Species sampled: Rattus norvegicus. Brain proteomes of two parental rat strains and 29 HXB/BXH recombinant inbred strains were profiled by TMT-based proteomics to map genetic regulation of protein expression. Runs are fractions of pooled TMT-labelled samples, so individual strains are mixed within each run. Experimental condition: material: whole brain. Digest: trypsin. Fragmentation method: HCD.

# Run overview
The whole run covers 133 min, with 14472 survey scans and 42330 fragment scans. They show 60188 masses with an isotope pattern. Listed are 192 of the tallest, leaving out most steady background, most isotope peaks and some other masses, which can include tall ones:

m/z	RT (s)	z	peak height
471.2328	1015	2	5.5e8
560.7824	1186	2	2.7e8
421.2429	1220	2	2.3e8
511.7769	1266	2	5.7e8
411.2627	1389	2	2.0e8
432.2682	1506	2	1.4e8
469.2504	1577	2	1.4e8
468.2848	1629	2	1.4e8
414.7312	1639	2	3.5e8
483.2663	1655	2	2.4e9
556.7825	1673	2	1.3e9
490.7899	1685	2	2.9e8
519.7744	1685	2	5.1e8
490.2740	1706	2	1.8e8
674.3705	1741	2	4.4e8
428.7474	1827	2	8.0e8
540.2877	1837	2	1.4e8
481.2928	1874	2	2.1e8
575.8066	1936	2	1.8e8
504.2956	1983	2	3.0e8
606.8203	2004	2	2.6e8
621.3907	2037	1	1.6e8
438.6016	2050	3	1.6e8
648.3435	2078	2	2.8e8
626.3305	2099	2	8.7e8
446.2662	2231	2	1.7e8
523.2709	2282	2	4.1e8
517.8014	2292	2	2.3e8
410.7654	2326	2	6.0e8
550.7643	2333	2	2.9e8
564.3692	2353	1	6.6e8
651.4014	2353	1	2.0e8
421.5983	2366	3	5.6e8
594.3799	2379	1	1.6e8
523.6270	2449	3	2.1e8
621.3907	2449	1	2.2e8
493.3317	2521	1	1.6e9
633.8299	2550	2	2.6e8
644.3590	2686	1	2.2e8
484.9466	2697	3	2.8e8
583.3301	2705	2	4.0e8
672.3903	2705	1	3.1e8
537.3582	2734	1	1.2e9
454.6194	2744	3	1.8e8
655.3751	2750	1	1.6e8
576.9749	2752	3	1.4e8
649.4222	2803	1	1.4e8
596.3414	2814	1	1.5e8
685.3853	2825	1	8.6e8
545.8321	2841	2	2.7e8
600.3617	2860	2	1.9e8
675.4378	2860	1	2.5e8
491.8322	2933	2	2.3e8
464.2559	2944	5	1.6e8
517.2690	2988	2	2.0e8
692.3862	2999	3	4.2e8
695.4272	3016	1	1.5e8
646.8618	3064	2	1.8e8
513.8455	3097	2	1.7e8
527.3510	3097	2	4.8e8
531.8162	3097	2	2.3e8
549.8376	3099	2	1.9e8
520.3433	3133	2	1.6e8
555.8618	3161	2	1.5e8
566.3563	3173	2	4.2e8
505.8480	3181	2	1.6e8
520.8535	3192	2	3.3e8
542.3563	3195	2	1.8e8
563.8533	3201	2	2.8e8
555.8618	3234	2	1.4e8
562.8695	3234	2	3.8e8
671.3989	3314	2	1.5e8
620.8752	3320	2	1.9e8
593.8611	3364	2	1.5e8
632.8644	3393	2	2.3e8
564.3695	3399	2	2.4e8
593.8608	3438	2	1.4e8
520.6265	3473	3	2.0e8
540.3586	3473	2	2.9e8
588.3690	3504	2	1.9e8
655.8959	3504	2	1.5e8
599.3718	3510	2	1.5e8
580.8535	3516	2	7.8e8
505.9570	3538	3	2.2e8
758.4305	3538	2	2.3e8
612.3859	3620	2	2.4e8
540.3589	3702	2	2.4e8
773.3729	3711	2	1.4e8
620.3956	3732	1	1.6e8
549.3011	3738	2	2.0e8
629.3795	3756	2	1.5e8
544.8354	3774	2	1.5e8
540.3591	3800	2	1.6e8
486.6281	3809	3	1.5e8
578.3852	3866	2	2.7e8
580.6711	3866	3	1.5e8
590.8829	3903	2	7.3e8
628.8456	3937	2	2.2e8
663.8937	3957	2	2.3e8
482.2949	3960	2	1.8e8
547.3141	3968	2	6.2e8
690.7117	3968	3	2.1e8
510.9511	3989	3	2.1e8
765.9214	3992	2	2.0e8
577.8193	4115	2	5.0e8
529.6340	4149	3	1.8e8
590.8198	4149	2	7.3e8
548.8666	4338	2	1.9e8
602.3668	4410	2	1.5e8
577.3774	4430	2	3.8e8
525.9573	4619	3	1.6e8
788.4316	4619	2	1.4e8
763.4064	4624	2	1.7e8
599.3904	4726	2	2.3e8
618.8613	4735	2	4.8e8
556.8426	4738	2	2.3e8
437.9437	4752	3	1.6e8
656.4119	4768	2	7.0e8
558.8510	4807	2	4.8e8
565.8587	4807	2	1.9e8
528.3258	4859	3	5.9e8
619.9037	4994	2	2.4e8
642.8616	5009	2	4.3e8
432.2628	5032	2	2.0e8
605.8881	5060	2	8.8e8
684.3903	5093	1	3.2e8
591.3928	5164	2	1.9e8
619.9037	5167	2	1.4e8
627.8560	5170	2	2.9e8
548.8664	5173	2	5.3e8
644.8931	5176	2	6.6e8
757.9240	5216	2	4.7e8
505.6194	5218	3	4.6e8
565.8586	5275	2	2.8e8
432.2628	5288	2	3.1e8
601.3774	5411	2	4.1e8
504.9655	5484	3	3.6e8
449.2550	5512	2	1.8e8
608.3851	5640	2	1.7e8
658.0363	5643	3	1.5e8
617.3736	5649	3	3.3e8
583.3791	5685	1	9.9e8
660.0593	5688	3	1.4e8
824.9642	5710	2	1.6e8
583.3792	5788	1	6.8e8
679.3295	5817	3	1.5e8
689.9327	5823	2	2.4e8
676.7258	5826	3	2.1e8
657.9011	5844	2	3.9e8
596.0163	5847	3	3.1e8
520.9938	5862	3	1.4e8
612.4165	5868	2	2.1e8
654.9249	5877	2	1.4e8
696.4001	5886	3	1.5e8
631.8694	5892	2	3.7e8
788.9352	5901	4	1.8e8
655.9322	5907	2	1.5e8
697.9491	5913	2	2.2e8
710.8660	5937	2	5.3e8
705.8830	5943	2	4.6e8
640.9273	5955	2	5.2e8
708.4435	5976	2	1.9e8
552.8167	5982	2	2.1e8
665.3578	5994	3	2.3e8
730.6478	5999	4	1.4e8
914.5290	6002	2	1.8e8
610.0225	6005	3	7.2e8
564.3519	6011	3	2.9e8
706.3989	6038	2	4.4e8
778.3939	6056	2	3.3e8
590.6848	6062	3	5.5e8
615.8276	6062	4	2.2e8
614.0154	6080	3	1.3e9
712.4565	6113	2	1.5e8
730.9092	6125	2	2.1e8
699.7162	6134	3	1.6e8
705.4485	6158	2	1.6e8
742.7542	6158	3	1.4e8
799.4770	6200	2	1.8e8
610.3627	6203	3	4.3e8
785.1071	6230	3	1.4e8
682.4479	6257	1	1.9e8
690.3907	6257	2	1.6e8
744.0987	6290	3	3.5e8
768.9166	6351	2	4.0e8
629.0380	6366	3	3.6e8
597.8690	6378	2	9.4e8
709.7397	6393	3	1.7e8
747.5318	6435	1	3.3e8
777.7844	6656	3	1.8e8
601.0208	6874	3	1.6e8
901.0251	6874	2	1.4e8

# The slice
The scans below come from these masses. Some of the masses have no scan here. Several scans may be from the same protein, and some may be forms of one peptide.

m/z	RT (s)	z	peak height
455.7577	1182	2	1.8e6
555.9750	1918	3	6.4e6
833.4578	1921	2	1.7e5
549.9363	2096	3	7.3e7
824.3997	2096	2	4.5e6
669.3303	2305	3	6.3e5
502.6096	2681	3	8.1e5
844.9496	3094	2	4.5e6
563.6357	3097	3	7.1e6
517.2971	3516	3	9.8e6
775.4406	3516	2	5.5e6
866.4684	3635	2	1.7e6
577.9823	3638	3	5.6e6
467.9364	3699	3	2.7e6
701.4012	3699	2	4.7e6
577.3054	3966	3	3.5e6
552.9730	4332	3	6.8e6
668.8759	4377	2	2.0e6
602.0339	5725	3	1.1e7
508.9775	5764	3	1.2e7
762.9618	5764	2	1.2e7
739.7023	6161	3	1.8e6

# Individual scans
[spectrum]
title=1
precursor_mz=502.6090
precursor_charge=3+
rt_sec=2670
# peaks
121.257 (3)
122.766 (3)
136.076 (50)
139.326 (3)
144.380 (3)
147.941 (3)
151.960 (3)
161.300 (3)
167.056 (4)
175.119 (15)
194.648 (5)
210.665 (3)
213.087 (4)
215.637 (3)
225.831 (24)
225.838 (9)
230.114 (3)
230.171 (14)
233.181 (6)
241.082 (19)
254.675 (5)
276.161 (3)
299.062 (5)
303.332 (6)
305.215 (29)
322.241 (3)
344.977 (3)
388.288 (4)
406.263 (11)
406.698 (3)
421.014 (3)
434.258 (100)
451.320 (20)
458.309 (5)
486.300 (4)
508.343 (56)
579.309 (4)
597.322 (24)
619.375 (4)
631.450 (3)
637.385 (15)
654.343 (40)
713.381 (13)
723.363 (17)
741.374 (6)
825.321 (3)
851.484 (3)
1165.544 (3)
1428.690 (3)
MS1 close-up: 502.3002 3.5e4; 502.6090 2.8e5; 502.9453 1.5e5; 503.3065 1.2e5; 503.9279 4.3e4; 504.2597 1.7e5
Peak identities: {"immonium Y": 136.076, "y2(2+)": 254.675, "tag ion": 305.215, "a1": 406.263, "b1": 434.258, "y1": 451.320, "y2": 508.343, "b2-H2O": 579.309, "b2": 597.322, "y3-H2O": 619.375, "y3": 637.385, "b3": 654.343, "a4": 713.381, "b4-H2O": 723.363, "b4": 741.374}
Ranked matches:
  [+304.2071]-EYGSQEGK[+304.2071], 99%
Source protein: RNA-binding protein 10 (Rbm10, P70501)

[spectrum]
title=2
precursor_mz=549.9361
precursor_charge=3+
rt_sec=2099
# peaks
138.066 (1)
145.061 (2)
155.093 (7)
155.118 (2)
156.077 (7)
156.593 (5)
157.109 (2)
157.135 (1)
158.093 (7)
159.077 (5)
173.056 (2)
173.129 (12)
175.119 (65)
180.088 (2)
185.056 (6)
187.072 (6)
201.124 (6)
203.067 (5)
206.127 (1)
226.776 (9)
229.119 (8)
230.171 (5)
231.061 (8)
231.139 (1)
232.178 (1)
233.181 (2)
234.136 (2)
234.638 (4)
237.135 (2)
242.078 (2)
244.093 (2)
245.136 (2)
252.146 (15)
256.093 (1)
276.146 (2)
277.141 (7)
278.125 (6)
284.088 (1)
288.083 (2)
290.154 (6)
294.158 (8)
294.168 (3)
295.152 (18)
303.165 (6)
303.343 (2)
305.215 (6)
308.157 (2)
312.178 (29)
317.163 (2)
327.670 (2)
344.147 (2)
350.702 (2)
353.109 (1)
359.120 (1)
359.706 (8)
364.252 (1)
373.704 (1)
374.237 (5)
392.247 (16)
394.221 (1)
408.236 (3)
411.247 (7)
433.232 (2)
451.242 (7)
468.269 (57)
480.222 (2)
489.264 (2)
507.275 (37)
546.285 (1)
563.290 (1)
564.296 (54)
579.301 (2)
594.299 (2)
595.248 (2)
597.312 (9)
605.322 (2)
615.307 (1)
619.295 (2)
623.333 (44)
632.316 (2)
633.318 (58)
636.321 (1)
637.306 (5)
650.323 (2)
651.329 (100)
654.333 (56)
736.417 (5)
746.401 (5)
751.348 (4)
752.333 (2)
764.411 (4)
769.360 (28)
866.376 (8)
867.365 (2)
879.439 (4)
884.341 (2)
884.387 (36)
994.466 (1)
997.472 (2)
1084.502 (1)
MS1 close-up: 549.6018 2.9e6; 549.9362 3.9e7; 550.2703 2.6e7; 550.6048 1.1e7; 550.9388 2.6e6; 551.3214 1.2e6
Peak identities: {"internal-GS": 145.061, "y2(2+)": 156.593, "y1-H2O": 157.109, "y1-NH3": 158.093, "internal-GE-CO": 159.077, "internal-DG": 173.056, "internal-SL-CO": 173.129, "y1": 175.119, "internal-GE": 187.072, "internal-SL": 201.124, "internal-DD-CO": 203.067, "y3(2+)": 206.127, "internal-LD": 229.119, "internal-DD": 231.061, "y4(2+)": 234.638, "internal-VH": 237.135, "internal-GEG": 244.093, "internal-DDG": 288.083, "y5-H2O(2+)": 290.154, "internal-GVH": 294.158, "y2-H2O": 294.168, "y2-NH3": 295.152, "tag ion": 305.215, "y2": 312.178, "y6(2+)": 327.670, "internal-LDD": 344.147, "internal-DGEG": 359.120, "a1": 364.252, "b1": 392.247, "y3-NH3": 394.221, "y3": 411.247, "y4-NH3": 451.242, "y4": 468.269, "b2-H2O": 489.264, "b2": 507.275, "b3-H2O": 546.285, "b3": 564.296, "y5-H2O": 579.301, "y5": 597.312, "a4": 623.333, "b4-H2O": 633.318, "y6-H2O": 636.321, "y6-NH3": 637.306, "b4": 651.329, "y6": 654.333, "a5": 736.417, "b5-H2O": 746.401, "y7-H2O": 751.348, "y7-NH3": 752.333, "b5": 764.411, "y7": 769.360, "y8-H2O": 866.376, "y8-NH3": 867.365, "b6": 879.439, "y8": 884.387, "b7": 994.466, "y9": 997.472, "y10": 1084.502}
Ranked matches:
  [+304.2071]-SDGSLDDGEGVHR, 99%
Source protein: Serine incorporator 1 (Serinc1, Q7TNK0)

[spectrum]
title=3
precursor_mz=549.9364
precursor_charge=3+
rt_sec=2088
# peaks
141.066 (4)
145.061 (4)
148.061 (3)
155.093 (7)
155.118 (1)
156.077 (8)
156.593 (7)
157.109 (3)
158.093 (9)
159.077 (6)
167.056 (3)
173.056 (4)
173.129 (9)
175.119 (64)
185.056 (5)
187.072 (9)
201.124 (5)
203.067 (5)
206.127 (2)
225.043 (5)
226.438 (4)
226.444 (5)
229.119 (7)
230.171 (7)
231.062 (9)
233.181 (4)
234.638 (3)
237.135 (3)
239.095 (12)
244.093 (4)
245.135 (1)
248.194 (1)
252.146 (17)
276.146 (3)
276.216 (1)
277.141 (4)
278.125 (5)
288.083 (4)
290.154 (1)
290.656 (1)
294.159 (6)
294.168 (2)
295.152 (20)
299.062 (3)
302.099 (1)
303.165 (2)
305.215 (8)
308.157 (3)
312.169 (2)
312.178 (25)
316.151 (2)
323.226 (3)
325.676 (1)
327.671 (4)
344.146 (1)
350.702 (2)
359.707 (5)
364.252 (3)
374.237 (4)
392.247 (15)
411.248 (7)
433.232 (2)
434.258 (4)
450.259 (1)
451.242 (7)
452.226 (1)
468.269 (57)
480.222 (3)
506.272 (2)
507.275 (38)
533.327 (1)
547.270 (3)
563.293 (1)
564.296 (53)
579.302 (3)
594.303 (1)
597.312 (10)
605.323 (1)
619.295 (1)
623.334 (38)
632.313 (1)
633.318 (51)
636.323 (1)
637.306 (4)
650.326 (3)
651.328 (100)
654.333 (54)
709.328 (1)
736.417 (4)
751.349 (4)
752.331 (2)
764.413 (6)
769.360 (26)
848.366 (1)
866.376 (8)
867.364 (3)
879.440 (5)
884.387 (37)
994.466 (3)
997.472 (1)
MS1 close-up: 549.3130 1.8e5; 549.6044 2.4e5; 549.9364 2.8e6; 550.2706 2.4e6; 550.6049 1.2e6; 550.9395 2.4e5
The same precursor as scan 2 and at about the same time. The peaks in common include that scan's y4, y4(2+), y5, y6, y6(2+), y7, y8 and y9.
Peak identities: {"internal-GS": 145.061, "y2(2+)": 156.593, "y1-H2O": 157.109, "y1-NH3": 158.093, "internal-GE-CO": 159.077, "internal-DG": 173.056, "internal-SL-CO": 173.129, "y1": 175.119, "internal-GE": 187.072, "internal-SL": 201.124, "internal-DD-CO": 203.067, "y3(2+)": 206.127, "internal-LD": 229.119, "internal-DD": 231.062, "y4(2+)": 234.638, "internal-VH": 237.135, "internal-GEG": 244.093, "internal-DDG": 288.083, "y5-H2O(2+)": 290.154, "internal-GVH": 294.159, "y2-H2O": 294.168, "y2-NH3": 295.152, "internal-DGE": 302.099, "tag ion": 305.215, "y2": 312.178, "internal-SLD": 316.151, "y6(2+)": 327.671, "internal-LDD": 344.146, "a1": 364.252, "b1": 392.247, "y3": 411.248, "y4-H2O": 450.259, "y4-NH3": 451.242, "y4": 468.269, "b2": 507.275, "b3": 564.296, "y5-H2O": 579.302, "y5": 597.312, "a4": 623.334, "b4-H2O": 633.318, "y6-H2O": 636.323, "y6-NH3": 637.306, "b4": 651.328, "y6": 654.333, "a5": 736.417, "y7-H2O": 751.349, "y7-NH3": 752.331, "b5": 764.413, "y7": 769.360, "y8-H2O": 866.376, "y8-NH3": 867.364, "b6": 879.440, "y8": 884.387, "b7": 994.466, "y9": 997.472}
Ranked matches:
  [+304.2071]-SDGSLDDGEGVHR, 99%
Source protein: Serine incorporator 1 (Serinc1, Q7TNK0)

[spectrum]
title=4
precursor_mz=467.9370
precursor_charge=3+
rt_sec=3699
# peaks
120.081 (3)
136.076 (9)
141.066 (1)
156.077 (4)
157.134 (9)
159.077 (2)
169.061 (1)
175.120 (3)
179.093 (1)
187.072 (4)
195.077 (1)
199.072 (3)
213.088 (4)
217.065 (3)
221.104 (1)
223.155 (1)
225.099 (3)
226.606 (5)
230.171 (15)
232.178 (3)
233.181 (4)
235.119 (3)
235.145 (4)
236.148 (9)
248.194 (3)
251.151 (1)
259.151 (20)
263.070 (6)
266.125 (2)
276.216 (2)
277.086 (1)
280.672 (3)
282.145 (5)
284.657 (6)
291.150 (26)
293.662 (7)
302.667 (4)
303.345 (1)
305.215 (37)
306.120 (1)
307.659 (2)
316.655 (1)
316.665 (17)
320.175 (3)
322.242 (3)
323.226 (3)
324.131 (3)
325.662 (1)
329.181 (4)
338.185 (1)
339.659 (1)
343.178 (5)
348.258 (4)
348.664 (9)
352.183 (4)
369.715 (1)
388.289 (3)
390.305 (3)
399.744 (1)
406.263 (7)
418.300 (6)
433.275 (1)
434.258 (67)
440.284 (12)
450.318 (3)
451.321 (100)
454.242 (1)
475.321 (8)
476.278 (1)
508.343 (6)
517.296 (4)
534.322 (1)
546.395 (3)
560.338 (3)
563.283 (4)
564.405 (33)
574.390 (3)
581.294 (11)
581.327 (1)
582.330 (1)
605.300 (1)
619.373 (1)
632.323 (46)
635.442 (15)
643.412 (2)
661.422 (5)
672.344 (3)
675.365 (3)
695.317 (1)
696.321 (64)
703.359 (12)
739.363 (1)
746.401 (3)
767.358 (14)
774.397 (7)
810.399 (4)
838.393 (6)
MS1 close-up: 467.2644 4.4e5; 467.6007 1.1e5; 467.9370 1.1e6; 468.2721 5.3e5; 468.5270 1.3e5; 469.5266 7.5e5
Peak identities: {"internal-DA-CO": 159.077, "internal-DA": 187.072, "internal-M[+15.9949]D": 263.070, "tag ion": 305.215, "a1": 406.263, "b1": 434.258, "y1": 451.321, "b2-CH4SO": 517.296, "y2-H2O": 546.395, "b2-H2O": 563.283, "y2": 564.405, "b2": 581.294, "b3-CH4SO": 632.323, "y3": 635.442, "b3": 696.321, "b4-CH4SO": 703.359, "a4": 739.363, "b4": 767.358, "b5-CH4SO": 774.397, "a5": 810.399, "b5": 838.393}
Ranked matches:
  [+304.2071]-EM[+15.9949]DAALK[+304.2071], 99%
Source protein: Inter-alpha-trypsin inhibitor heavy chain H3 (Itih3, Q63416)

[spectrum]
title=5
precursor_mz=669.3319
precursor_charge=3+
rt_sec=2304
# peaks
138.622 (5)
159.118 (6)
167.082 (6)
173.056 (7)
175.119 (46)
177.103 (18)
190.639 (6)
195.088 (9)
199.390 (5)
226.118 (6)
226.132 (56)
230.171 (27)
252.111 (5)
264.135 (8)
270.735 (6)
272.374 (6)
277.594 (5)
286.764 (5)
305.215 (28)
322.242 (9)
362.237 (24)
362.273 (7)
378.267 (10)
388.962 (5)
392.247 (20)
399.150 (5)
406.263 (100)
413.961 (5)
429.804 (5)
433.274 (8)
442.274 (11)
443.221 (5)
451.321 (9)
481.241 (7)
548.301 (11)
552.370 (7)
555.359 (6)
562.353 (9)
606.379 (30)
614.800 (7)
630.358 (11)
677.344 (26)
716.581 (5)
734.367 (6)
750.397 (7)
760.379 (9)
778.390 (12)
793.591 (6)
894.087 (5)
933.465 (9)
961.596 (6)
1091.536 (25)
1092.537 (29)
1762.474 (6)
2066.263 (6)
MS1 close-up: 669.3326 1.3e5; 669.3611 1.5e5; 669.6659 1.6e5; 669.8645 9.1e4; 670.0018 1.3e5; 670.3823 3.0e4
Peak identities: {"y1": 175.119, "tag ion": 305.215, "b1": 433.274, "b2": 548.301, "y11(2+)": 614.800, "y5": 630.358, "b3": 677.344, "a4": 750.397, "b4-H2O": 760.379, "b4": 778.390, "y8": 933.465, "y10": 1091.536, "y10 iso1": 1092.537}
Ranked matches:
  [+304.2071]-QDETHGTSTDNEVIR, 98%
Source protein: RCG25748 (Ankrd34c, A6I206)

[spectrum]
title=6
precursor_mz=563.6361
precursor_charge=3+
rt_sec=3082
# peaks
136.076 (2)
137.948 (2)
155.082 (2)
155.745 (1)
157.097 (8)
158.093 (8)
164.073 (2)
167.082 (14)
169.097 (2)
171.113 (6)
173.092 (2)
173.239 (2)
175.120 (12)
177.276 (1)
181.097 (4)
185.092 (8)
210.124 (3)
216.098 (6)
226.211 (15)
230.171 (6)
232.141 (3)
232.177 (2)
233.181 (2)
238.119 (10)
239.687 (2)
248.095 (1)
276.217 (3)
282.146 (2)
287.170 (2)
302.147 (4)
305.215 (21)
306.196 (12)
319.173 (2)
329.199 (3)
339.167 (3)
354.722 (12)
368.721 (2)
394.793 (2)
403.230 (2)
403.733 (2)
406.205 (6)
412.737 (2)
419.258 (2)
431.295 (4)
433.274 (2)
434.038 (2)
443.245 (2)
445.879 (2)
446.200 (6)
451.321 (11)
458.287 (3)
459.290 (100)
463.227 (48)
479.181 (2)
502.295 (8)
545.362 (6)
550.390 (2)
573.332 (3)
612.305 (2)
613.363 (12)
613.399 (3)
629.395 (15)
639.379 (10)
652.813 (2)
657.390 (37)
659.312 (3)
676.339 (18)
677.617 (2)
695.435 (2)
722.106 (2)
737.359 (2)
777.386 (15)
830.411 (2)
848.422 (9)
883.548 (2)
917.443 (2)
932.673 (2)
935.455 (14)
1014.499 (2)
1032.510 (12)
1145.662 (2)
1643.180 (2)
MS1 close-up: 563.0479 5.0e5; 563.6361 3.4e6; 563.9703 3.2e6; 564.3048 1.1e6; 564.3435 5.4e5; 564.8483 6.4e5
Peak identities: {"internal-GP": 155.082, "internal-VG": 157.097, "y1-NH3": 158.093, "internal-PS-H2O": 167.082, "internal-AT": 173.092, "y1": 175.120, "internal-PS": 185.092, "internal-TN": 216.098, "y2": 232.141, "y3-NH3": 302.147, "tag ion": 305.215, "y3": 319.173, "y4": 406.205, "a2": 431.295, "y5-NH3": 446.200, "b2": 459.290, "y5": 463.227, "a4": 629.395, "b4-H2O": 639.379, "b4": 657.390, "y7-NH3": 659.312, "y7": 676.339, "y8": 777.386, "y9-H2O": 830.411, "y9": 848.422, "y10-H2O": 917.443, "y10": 935.455, "y11-H2O": 1014.499, "y11": 1032.510}
Ranked matches:
  [+304.2071]-PGPTPSATNVGSSGR, 99%
Source protein: Protein transport protein Sec61 subunit beta (Sec61b, F7F271)

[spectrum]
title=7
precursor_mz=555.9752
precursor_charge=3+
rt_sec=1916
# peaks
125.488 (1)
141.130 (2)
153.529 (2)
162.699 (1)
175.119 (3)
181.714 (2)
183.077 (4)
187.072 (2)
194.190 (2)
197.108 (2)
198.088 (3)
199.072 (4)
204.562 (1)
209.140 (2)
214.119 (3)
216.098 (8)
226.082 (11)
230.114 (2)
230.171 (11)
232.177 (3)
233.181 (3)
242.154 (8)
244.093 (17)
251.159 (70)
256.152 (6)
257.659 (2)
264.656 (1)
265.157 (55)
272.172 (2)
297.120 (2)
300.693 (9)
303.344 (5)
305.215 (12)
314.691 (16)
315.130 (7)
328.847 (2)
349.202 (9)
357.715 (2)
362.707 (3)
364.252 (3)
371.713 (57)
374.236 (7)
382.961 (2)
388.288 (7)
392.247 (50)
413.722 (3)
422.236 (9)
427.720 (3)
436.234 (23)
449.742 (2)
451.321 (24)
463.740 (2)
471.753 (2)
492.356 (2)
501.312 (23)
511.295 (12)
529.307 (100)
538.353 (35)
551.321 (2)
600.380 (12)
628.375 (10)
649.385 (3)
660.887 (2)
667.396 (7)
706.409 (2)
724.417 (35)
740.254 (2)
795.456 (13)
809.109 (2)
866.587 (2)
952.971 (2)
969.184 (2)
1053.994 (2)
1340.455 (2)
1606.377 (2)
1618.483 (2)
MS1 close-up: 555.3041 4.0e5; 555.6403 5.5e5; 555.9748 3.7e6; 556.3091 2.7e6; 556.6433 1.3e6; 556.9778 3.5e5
Peak identities: {"internal-GE": 187.072, "internal-VN": 214.119, "internal-NE-CO": 216.098, "internal-NE-H2O": 226.082, "internal-NE": 244.093, "b2-H2O(2+)": 256.152, "b2(2+)": 265.157, "internal-NEA-H2O": 297.120, "tag ion": 305.215, "b3(2+)": 314.691, "internal-NEA": 315.130, "a1": 364.252, "b4(2+)": 371.713, "b1": 392.247, "b5-NH3(2+)": 427.720, "b5(2+)": 436.234, "y1": 451.321, "b6(2+)": 471.753, "a2": 501.312, "b2-H2O": 511.295, "b2": 529.307, "y2": 538.353, "a3": 600.380, "b3": 628.375, "y3-H2O": 649.385, "y3": 667.396, "y4-H2O": 706.409, "y4": 724.417, "y5": 795.456}
Ranked matches:
  [+304.2071]-SHVNEAGESK[+304.2071], 99%
Source protein: T-complex 11 like 1 (Tcp11l1, A0A8I5ZPS2)

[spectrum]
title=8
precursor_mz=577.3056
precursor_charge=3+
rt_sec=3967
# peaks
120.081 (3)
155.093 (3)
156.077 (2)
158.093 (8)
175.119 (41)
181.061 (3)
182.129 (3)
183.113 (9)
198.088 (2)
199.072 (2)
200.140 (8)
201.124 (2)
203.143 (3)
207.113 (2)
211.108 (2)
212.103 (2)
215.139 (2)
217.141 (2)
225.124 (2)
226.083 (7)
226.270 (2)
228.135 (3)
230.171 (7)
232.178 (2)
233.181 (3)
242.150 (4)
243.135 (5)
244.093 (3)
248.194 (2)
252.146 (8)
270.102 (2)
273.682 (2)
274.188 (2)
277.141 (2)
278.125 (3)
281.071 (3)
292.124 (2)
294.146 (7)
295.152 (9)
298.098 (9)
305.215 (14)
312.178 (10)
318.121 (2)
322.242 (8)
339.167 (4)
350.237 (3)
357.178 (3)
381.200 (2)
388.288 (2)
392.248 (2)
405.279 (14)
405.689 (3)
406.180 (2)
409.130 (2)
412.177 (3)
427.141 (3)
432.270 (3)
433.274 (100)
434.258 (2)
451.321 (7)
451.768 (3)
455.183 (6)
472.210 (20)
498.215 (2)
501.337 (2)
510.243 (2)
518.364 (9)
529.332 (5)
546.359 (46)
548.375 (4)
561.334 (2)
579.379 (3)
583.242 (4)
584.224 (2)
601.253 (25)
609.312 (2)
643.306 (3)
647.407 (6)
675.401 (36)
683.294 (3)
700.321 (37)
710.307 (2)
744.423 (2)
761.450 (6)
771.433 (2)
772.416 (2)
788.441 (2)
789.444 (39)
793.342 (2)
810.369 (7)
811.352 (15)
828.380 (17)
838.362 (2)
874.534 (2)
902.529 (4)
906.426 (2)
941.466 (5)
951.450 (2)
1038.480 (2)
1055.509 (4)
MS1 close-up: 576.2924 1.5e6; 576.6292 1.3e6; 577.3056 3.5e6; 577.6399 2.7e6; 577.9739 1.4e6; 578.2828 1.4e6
Peak identities: {"y1-NH3": 158.093, "y1": 175.119, "internal-NL-CO": 200.140, "internal-LE-CO": 215.139, "internal-LE-H2O": 225.124, "internal-EN-H2O": 226.083, "internal-NL": 228.135, "internal-LQ": 242.150, "internal-LE": 243.135, "internal-EN": 244.093, "internal-C[+57.0215]H-CO": 270.102, "y4-H2O(2+)": 292.124, "y2-NH3": 295.152, "internal-C[+57.0215]H": 298.098, "tag ion": 305.215, "y2": 312.178, "internal-LEN-H2O": 339.167, "internal-LEN": 357.178, "a1": 405.279, "y6-H2O(2+)": 405.689, "y6-NH3(2+)": 406.180, "internal-EC[+57.0215]H-H2O": 409.130, "internal-EC[+57.0215]H": 427.141, "b1": 433.274, "y3-NH3": 455.183, "y3": 472.210, "a2": 518.364, "b2-NH3": 529.332, "b2": 546.359, "y4-H2O": 583.242, "y4-NH3": 584.224, "y4": 601.253, "a3": 647.407, "b3": 675.401, "y5-NH3": 683.294, "y5": 700.321, "a4": 761.450, "b4-H2O": 771.433, "b4-NH3": 772.416, "b4": 789.444, "y6-H2O": 810.369, "y6-NH3": 811.352, "y6": 828.380, "a5": 874.534, "b5": 902.529, "y7": 941.466, "y8-NH3": 1038.480, "y8": 1055.509}
Ranked matches:
  [+304.2071]-QLENLQVEC[+57.0215]HR, 99%
Source protein: Kinesin heavy chain isoform 5A (Kif5a, Q6QLM7)

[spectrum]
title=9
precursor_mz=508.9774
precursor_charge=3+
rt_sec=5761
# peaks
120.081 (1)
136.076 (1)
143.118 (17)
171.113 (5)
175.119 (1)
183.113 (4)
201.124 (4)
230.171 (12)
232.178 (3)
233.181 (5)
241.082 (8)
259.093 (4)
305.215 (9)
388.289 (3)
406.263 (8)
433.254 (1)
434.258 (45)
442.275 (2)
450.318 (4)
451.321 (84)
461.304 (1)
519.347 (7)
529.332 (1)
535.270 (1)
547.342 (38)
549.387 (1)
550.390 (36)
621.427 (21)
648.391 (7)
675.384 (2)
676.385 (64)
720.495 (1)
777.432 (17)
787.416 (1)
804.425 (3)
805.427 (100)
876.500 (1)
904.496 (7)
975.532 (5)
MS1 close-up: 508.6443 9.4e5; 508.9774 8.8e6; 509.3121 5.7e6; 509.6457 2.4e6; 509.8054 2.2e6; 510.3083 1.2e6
Peak identities: {"internal-VA-CO": 143.118, "internal-VA": 171.113, "internal-EE-H2O": 241.082, "internal-EE": 259.093, "tag ion": 305.215, "a1": 406.263, "b1": 434.258, "y1": 451.321, "a2": 519.347, "b2-H2O": 529.332, "b2": 547.342, "y2": 550.390, "y3": 621.427, "a3": 648.391, "b3": 676.385, "y4": 720.495, "a4": 777.432, "b4-H2O": 787.416, "b4": 805.427, "a5": 876.500, "b5": 904.496, "b6": 975.532}
Ranked matches:
  [+304.2071]-ELEEVAVK[+304.2071], 99%
Source protein: T-complex 11 like 1 (Tcp11l1, A0A8I5ZPS2)

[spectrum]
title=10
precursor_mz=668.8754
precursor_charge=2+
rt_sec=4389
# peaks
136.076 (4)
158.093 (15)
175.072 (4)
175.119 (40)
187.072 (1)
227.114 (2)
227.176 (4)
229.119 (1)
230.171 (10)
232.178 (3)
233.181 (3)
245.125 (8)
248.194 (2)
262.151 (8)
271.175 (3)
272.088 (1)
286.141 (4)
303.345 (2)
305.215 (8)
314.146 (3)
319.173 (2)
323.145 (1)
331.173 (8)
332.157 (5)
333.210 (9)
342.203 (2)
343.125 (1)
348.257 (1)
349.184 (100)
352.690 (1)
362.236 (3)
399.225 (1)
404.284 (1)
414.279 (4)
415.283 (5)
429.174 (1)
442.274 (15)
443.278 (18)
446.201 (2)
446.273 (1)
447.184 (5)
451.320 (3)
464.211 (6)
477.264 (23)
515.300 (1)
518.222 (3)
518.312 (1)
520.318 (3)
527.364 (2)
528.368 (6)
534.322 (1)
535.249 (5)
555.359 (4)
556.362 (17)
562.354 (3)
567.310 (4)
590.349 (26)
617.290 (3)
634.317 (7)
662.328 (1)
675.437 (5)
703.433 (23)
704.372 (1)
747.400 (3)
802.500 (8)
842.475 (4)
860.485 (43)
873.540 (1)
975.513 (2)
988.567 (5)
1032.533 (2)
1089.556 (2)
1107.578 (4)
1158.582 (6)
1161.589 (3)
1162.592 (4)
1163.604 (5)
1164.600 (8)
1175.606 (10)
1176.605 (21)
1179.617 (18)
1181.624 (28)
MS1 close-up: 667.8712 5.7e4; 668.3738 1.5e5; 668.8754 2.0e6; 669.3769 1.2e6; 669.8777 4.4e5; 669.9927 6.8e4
Peak identities: {"y1-NH3": 158.093, "internal-SS": 175.072, "y1": 175.119, "internal-AD": 187.072, "internal-LI": 227.176, "internal-DL": 229.119, "y2-NH3": 245.125, "y2": 262.151, "internal-VAD": 286.141, "tag ion": 305.215, "y3-H2O": 331.173, "y3-NH3": 332.157, "internal-DLI": 342.203, "y3": 349.184, "b1": 362.236, "internal-IVAD": 399.225, "y4-H2O": 446.201, "y4-NH3": 447.184, "y4": 464.211, "b2": 477.264, "y5-NH3": 518.222, "y5": 535.249, "a3": 562.354, "b3": 590.349, "y6-NH3": 617.290, "y6": 634.317, "a4": 675.437, "b4": 703.433, "y7": 747.400, "b5": 802.500, "y8-H2O": 842.475, "y8": 860.485, "b6": 873.540, "y9": 975.513, "b7": 988.567}
Ranked matches:
  [+304.2071]-GDLIVADSSR, 99%
Source protein: E3 ubiquitin-protein ligase TRIM32 (Trim32, Q66H79)

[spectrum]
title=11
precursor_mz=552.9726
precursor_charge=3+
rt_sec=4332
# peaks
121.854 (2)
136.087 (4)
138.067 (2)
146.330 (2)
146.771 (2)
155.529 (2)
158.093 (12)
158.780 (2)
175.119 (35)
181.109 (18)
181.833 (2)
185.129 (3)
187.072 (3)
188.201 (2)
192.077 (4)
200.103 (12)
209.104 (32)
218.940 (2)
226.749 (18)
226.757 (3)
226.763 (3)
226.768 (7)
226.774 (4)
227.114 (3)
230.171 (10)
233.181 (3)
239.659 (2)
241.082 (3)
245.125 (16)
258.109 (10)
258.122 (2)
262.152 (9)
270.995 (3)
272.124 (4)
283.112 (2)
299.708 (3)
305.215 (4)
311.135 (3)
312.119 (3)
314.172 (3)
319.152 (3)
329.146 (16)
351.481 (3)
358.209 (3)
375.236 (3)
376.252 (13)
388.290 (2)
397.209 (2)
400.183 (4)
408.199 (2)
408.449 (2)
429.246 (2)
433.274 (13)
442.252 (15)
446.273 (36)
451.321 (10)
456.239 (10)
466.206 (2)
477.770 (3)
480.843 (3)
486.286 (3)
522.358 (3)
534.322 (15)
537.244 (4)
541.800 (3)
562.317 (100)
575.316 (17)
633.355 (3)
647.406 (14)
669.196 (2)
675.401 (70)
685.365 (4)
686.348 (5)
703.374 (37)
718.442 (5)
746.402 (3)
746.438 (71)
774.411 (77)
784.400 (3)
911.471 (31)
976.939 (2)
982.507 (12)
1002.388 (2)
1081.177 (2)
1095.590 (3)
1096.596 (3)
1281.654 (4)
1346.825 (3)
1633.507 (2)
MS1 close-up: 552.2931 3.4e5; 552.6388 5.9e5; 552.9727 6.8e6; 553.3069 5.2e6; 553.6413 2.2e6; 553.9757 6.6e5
Peak identities: {"y1-NH3": 158.093, "y1": 175.119, "internal-AH-CO": 181.109, "internal-LA": 185.129, "internal-GE": 187.072, "internal-AQ": 200.103, "internal-AH": 209.104, "y2-NH3": 245.125, "internal-QE": 258.109, "y2": 262.152, "tag ion": 305.215, "internal-AQE-H2O": 311.135, "internal-ELA": 314.172, "internal-AQE": 329.146, "y3-NH3": 358.209, "y3": 375.236, "b1": 376.252, "internal-AQEA": 400.183, "internal-AHAQ": 408.199, "y4-NH3": 429.246, "b2": 433.274, "b6(2+)": 442.252, "y4": 446.273, "y8(2+)": 456.239, "internal-HAQE": 466.206, "b7(2+)": 477.770, "a3": 534.322, "b8(2+)": 541.800, "b3": 562.317, "y5": 575.316, "a4": 647.406, "b4": 675.401, "y6-H2O": 685.365, "y6-NH3": 686.348, "y6": 703.374, "a5": 718.442, "b5": 746.438, "y7": 774.411, "y8": 911.471, "y9": 982.507, "y10": 1095.590, "y10 iso1": 1096.596, "y12": 1281.654}
Ranked matches:
  [+304.2071]-AGELAHAQEALSR, 99%
Source protein: RCG21182, isoform CRA_a (rCG_21182, A6J123)

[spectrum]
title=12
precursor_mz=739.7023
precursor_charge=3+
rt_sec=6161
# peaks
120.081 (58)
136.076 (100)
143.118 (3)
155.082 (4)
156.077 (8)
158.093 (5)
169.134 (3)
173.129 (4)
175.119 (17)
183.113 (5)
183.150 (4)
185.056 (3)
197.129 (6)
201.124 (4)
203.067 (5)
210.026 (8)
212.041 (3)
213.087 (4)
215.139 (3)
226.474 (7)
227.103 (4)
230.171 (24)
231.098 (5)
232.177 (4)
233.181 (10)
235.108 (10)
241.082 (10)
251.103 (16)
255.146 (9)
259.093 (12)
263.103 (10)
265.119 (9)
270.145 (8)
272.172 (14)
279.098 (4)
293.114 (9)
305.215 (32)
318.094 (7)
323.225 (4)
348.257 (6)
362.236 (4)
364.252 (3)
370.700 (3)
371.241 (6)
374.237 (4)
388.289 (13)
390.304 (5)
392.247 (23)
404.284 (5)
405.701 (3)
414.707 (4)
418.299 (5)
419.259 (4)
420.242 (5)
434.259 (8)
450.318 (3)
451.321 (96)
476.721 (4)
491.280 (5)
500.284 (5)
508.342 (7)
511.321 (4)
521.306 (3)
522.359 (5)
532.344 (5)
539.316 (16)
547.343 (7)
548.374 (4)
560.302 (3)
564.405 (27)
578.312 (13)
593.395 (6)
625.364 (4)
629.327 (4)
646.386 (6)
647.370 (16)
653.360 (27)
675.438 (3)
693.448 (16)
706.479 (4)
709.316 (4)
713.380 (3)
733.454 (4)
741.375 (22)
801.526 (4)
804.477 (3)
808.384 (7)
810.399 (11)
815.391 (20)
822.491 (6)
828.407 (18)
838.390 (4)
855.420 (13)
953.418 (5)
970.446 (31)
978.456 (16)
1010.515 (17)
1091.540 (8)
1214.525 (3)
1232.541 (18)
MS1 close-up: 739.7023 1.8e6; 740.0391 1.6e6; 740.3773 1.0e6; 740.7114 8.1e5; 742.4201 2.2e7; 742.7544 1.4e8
Peak identities: {"immonium F": 120.081, "immonium Y": 136.076, "internal-SD-H2O": 185.056, "internal-SD": 203.067, "internal-EE-CO": 231.098, "internal-DF-CO": 235.108, "internal-EE-H2O": 241.082, "internal-DY-CO": 251.103, "internal-EE": 259.093, "internal-DF": 263.103, "internal-YE-CO": 265.119, "internal-DY": 279.098, "internal-YE": 293.114, "tag ion": 305.215, "internal-SDD": 318.094, "a1": 364.252, "b1": 392.247, "y1": 451.321, "a2": 511.321, "b2-H2O": 521.306, "b2": 539.316, "y2": 564.405, "a3": 625.364, "b3": 653.360, "y3-H2O": 675.438, "y3": 693.448, "y4-H2O": 804.477, "y4": 822.491, "b5-NH3": 838.390, "b5": 855.420, "b6-NH3": 953.418, "b6": 970.446, "b8-H2O": 1214.525, "b8": 1232.541}
Ranked matches:
  [+304.2071]-SFNSDDFDYEELK[+304.2071], 99%
Source protein: GID complex subunit 4 (Gid4, A0A8I6AAM6)
Further peaks fit a co-eluting peptide: [+304.2071]-EGSYSISVLYGEEEVPR, charge 3, m/z 740.05; its peaks: y1 175.119, y2 272.172, y3 371.241, b2 491.280, y4 500.284, b3 578.312, y5 629.327, b4 741.375, y7 815.391, b5 828.407, y8 978.456, y9 1091.540

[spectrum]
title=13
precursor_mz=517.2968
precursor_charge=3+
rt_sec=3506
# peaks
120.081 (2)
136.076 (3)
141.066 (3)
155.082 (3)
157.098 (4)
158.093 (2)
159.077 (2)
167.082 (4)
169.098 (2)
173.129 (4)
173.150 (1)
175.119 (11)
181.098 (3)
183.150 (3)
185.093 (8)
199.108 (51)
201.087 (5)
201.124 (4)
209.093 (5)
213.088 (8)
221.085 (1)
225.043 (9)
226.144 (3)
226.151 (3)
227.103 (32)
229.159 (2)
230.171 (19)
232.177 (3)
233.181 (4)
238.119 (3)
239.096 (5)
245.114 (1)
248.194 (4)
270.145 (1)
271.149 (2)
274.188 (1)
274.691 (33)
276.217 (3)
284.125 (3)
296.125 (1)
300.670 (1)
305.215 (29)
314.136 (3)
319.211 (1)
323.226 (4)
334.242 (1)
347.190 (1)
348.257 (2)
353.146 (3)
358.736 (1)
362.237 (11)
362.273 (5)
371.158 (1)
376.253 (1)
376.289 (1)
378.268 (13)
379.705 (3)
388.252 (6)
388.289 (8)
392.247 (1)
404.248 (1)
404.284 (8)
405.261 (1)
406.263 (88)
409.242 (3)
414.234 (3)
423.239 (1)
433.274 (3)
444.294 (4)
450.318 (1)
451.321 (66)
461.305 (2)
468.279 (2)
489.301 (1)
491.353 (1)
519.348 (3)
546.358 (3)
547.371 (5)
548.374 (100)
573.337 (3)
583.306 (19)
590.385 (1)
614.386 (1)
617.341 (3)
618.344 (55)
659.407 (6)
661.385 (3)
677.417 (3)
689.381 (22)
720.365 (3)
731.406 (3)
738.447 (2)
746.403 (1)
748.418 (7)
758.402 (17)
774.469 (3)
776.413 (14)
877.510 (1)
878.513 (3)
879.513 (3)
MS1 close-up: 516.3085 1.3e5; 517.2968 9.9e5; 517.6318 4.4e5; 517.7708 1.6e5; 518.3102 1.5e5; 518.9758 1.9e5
Peak identities: {"internal-AS-H2O": 141.066, "internal-SP-CO": 157.098, "internal-AS": 159.077, "internal-SP-H2O": 167.082, "internal-SP": 185.093, "internal-PE-CO": 199.108, "internal-PE-H2O": 209.093, "internal-PD": 213.088, "internal-PE": 227.103, "y2(2+)": 274.691, "internal-PDA": 284.125, "internal-SPE-H2O": 296.125, "tag ion": 305.215, "internal-SPE": 314.136, "internal-PDAS": 371.158, "a1": 378.268, "b1": 406.263, "y1": 451.321, "y2": 548.374, "b3": 618.344, "y3-H2O": 659.407, "a4": 661.385, "y3": 677.417, "b4": 689.381, "a5": 748.418, "b5-H2O": 758.402, "y4": 774.469, "b5": 776.413}
Ranked matches:
  [+304.2071]-TPDASPEPK[+304.2071], 99%
Source protein: 26S proteasome non-ATPase regulatory subunit 1 (Psmd1, O88761)

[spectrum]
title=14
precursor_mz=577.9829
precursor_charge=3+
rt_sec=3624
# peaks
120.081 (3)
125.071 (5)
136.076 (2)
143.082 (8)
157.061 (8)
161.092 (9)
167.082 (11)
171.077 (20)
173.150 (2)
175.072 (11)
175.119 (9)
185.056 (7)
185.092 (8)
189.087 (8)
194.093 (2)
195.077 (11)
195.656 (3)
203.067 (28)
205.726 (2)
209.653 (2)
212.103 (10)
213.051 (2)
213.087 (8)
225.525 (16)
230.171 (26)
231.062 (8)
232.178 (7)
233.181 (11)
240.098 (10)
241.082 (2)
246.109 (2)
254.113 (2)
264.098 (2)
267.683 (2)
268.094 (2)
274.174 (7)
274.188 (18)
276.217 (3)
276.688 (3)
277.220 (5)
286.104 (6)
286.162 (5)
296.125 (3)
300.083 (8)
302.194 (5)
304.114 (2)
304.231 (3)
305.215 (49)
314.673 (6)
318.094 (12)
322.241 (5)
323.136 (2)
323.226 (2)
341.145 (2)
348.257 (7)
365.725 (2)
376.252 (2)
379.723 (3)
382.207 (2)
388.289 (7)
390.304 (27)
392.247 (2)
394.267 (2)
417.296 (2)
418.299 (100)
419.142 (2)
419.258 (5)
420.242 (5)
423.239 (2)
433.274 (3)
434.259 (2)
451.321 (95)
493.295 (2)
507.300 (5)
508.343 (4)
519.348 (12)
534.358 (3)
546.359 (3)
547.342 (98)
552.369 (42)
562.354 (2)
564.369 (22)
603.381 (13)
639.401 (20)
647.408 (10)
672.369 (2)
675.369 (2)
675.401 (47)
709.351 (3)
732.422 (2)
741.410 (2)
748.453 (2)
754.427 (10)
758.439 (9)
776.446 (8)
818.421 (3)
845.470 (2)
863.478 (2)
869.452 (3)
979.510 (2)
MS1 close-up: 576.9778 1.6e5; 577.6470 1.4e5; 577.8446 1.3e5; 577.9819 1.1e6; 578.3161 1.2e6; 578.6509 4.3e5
Peak identities: {"internal-TS-CO": 161.092, "internal-TS-H2O": 171.077, "internal-SD-CO": 175.072, "internal-SD-H2O": 185.056, "internal-TS": 189.087, "internal-SD": 203.067, "internal-DD": 231.062, "y2-H2O(2+)": 267.683, "y2(2+)": 276.688, "internal-TSD-H2O": 286.104, "internal-SDD-H2O": 300.083, "internal-TSD": 304.114, "tag ion": 305.215, "internal-SDD": 318.094, "a1": 390.304, "b1": 418.299, "internal-TSDD": 419.142, "y1": 451.321, "a2": 519.348, "y2-H2O": 534.358, "b2": 547.342, "y2": 552.369, "y3": 639.401, "a3": 647.408, "b3": 675.401, "a4": 748.453, "y4": 754.427, "b4-H2O": 758.439, "b4": 776.446, "b5-H2O": 845.470, "b5": 863.478, "y5": 869.452}
Ranked matches:
  [+304.2071]-LEQTSDDSTK[+304.2071], 99%
Source protein: 5'-nucleotidase (Nt5e, P21588)

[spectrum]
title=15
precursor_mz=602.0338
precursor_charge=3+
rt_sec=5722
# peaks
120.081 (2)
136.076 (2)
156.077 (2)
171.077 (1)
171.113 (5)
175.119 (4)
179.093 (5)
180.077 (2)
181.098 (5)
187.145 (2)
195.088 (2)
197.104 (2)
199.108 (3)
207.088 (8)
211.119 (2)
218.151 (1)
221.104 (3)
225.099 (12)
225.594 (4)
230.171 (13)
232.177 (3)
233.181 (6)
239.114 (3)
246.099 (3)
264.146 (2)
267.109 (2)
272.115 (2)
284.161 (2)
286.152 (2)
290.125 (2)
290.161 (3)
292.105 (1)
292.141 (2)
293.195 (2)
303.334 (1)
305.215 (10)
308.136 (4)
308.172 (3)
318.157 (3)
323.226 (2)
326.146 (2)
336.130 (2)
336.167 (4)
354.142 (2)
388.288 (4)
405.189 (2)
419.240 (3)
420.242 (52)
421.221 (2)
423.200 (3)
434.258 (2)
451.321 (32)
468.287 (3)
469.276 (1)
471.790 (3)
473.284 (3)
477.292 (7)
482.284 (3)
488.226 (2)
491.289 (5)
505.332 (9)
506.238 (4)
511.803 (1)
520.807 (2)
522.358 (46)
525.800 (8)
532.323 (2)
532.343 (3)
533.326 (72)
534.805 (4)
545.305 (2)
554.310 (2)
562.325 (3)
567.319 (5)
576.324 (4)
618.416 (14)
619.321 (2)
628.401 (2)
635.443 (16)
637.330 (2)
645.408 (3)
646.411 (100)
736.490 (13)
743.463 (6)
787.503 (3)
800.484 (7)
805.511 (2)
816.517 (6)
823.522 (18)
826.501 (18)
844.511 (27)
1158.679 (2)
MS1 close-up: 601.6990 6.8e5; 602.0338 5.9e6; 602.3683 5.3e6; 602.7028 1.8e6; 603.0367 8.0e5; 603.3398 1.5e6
Peak identities: {"internal-PT-CO": 171.113, "internal-PT-H2O": 181.098, "internal-HS-CO": 197.104, "internal-PT": 199.108, "internal-HS-H2O": 207.088, "internal-TH-CO": 211.119, "internal-TH-H2O": 221.104, "internal-HS": 225.099, "internal-TH": 239.114, "tag ion": 305.215, "internal-THS-H2O": 308.136, "internal-PTH-H2O": 318.157, "internal-THS": 326.146, "internal-PTH": 336.167, "b1": 420.242, "internal-PTHS": 423.200, "y1": 451.321, "y6-H2O(2+)": 471.790, "b6-H2O(2+)": 482.284, "b6(2+)": 491.289, "a2": 505.332, "y2": 522.358, "b7-H2O(2+)": 525.800, "b2": 533.326, "b7(2+)": 534.805, "b8-H2O(2+)": 576.324, "a3": 618.416, "b3-H2O": 628.401, "y3": 635.443, "internal-PTHSTI": 637.330, "b3": 646.411, "y4": 736.490, "b4": 743.463, "y5-H2O": 805.511, "a5": 816.517, "y5": 823.522, "b5-H2O": 826.501, "b5": 844.511, "y8": 1158.679}
Ranked matches:
  [+304.2071]-DLLPTHSTIAK[+304.2071], 99%
Source protein: Methylcrotonoyl-CoA carboxylase subunit alpha, mitochondrial (Mccc1, Q5I0C3)

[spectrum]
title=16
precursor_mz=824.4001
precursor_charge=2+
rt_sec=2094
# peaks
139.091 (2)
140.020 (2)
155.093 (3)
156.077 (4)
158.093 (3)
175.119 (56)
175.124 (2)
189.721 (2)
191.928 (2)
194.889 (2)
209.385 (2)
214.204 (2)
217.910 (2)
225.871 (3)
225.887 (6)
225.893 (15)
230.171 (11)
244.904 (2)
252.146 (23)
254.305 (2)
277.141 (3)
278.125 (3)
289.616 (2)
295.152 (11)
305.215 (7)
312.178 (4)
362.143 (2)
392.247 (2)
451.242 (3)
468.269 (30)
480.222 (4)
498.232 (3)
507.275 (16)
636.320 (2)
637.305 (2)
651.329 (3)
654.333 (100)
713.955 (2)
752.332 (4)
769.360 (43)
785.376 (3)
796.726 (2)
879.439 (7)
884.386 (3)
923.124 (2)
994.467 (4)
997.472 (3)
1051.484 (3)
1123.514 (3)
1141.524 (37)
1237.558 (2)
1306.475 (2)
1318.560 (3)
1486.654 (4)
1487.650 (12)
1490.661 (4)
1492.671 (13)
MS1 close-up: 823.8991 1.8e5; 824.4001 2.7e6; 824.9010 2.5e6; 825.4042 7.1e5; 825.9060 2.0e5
Same neutral mass as scan 2, in a different charge state and at about the same time. Recurring here: scan 2's b7, y1, y2, y4, y6, y7, y8 and y9.
Peak identities: {"y1-NH3": 158.093, "y1": 175.119, "y2-NH3": 295.152, "tag ion": 305.215, "y2": 312.178, "b1": 392.247, "y4-NH3": 451.242, "y4": 468.269, "b2": 507.275, "y6-H2O": 636.320, "y6-NH3": 637.305, "b4": 651.329, "y6": 654.333, "y7-NH3": 752.332, "y7": 769.360, "b6": 879.439, "y8": 884.386, "b7": 994.467, "y9": 997.472, "b8": 1051.484, "y11-H2O": 1123.514, "y11": 1141.524, "b10": 1237.558}
Ranked matches:
  [+304.2071]-SDGSLDDGEGVHR, 99%
Source protein: Serine incorporator 1 (Serinc1, Q7TNK0)

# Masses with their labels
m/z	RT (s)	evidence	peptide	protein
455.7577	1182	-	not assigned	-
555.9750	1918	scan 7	[+304.2071]-SHVNEAGESK[+304.2071]	Tcp11l1
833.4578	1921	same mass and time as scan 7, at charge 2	[+304.2071]-SHVNEAGESK[+304.2071]	Tcp11l1
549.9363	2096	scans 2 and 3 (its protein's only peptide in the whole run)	[+304.2071]-SDGSLDDGEGVHR	Serinc1 (rests on one peptide)
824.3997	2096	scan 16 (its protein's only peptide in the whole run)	[+304.2071]-SDGSLDDGEGVHR	Serinc1 (rests on one peptide)
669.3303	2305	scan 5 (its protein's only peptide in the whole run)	[+304.2071]-QDETHGTSTDNEVIR	Ankrd34c (rests on one peptide)
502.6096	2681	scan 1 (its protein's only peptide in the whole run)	[+304.2071]-EYGSQEGK[+304.2071]	Rbm10 (rests on one peptide)
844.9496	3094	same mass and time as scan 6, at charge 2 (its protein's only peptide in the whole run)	[+304.2071]-PGPTPSATNVGSSGR	Sec61b (rests on one peptide)
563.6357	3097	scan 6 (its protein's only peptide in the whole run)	[+304.2071]-PGPTPSATNVGSSGR	Sec61b (rests on one peptide)
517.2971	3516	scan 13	[+304.2071]-TPDASPEPK[+304.2071]	Psmd1
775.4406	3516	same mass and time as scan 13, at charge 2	[+304.2071]-TPDASPEPK[+304.2071]	Psmd1
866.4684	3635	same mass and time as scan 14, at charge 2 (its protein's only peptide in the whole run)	[+304.2071]-LEQTSDDSTK[+304.2071]	Nt5e (rests on one peptide)
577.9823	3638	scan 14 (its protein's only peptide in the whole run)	[+304.2071]-LEQTSDDSTK[+304.2071]	Nt5e (rests on one peptide)
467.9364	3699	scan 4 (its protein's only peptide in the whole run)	[+304.2071]-EM[+15.9949]DAALK[+304.2071]	Itih3 (rests on one peptide)
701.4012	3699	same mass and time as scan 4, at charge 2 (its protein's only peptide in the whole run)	[+304.2071]-EM[+15.9949]DAALK[+304.2071]	Itih3 (rests on one peptide)
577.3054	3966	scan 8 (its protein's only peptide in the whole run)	[+304.2071]-QLENLQVEC[+57.0215]HR	Kif5a (rests on one peptide)
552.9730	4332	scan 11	[+304.2071]-AGELAHAQEALSR	RCG21182, isoform CRA_a (A6J123)
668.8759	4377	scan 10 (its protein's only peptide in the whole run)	[+304.2071]-GDLIVADSSR	Trim32 (rests on one peptide)
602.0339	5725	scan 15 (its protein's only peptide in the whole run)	[+304.2071]-DLLPTHSTIAK[+304.2071]	Mccc1 (rests on one peptide)
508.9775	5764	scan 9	[+304.2071]-ELEEVAVK[+304.2071]	Tcp11l1
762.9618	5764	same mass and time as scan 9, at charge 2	[+304.2071]-ELEEVAVK[+304.2071]	Tcp11l1
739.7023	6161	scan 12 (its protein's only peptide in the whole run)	[+304.2071]-SFNSDDFDYEELK[+304.2071]	Gid4 (rests on one peptide)

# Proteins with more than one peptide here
- Scans 7 and 9: 2 peptides of T-complex 11 like 1 (Tcp11l1, A0A8I5ZPS2). These scans cover residues 8-17 and 475-482 of its 548 residues.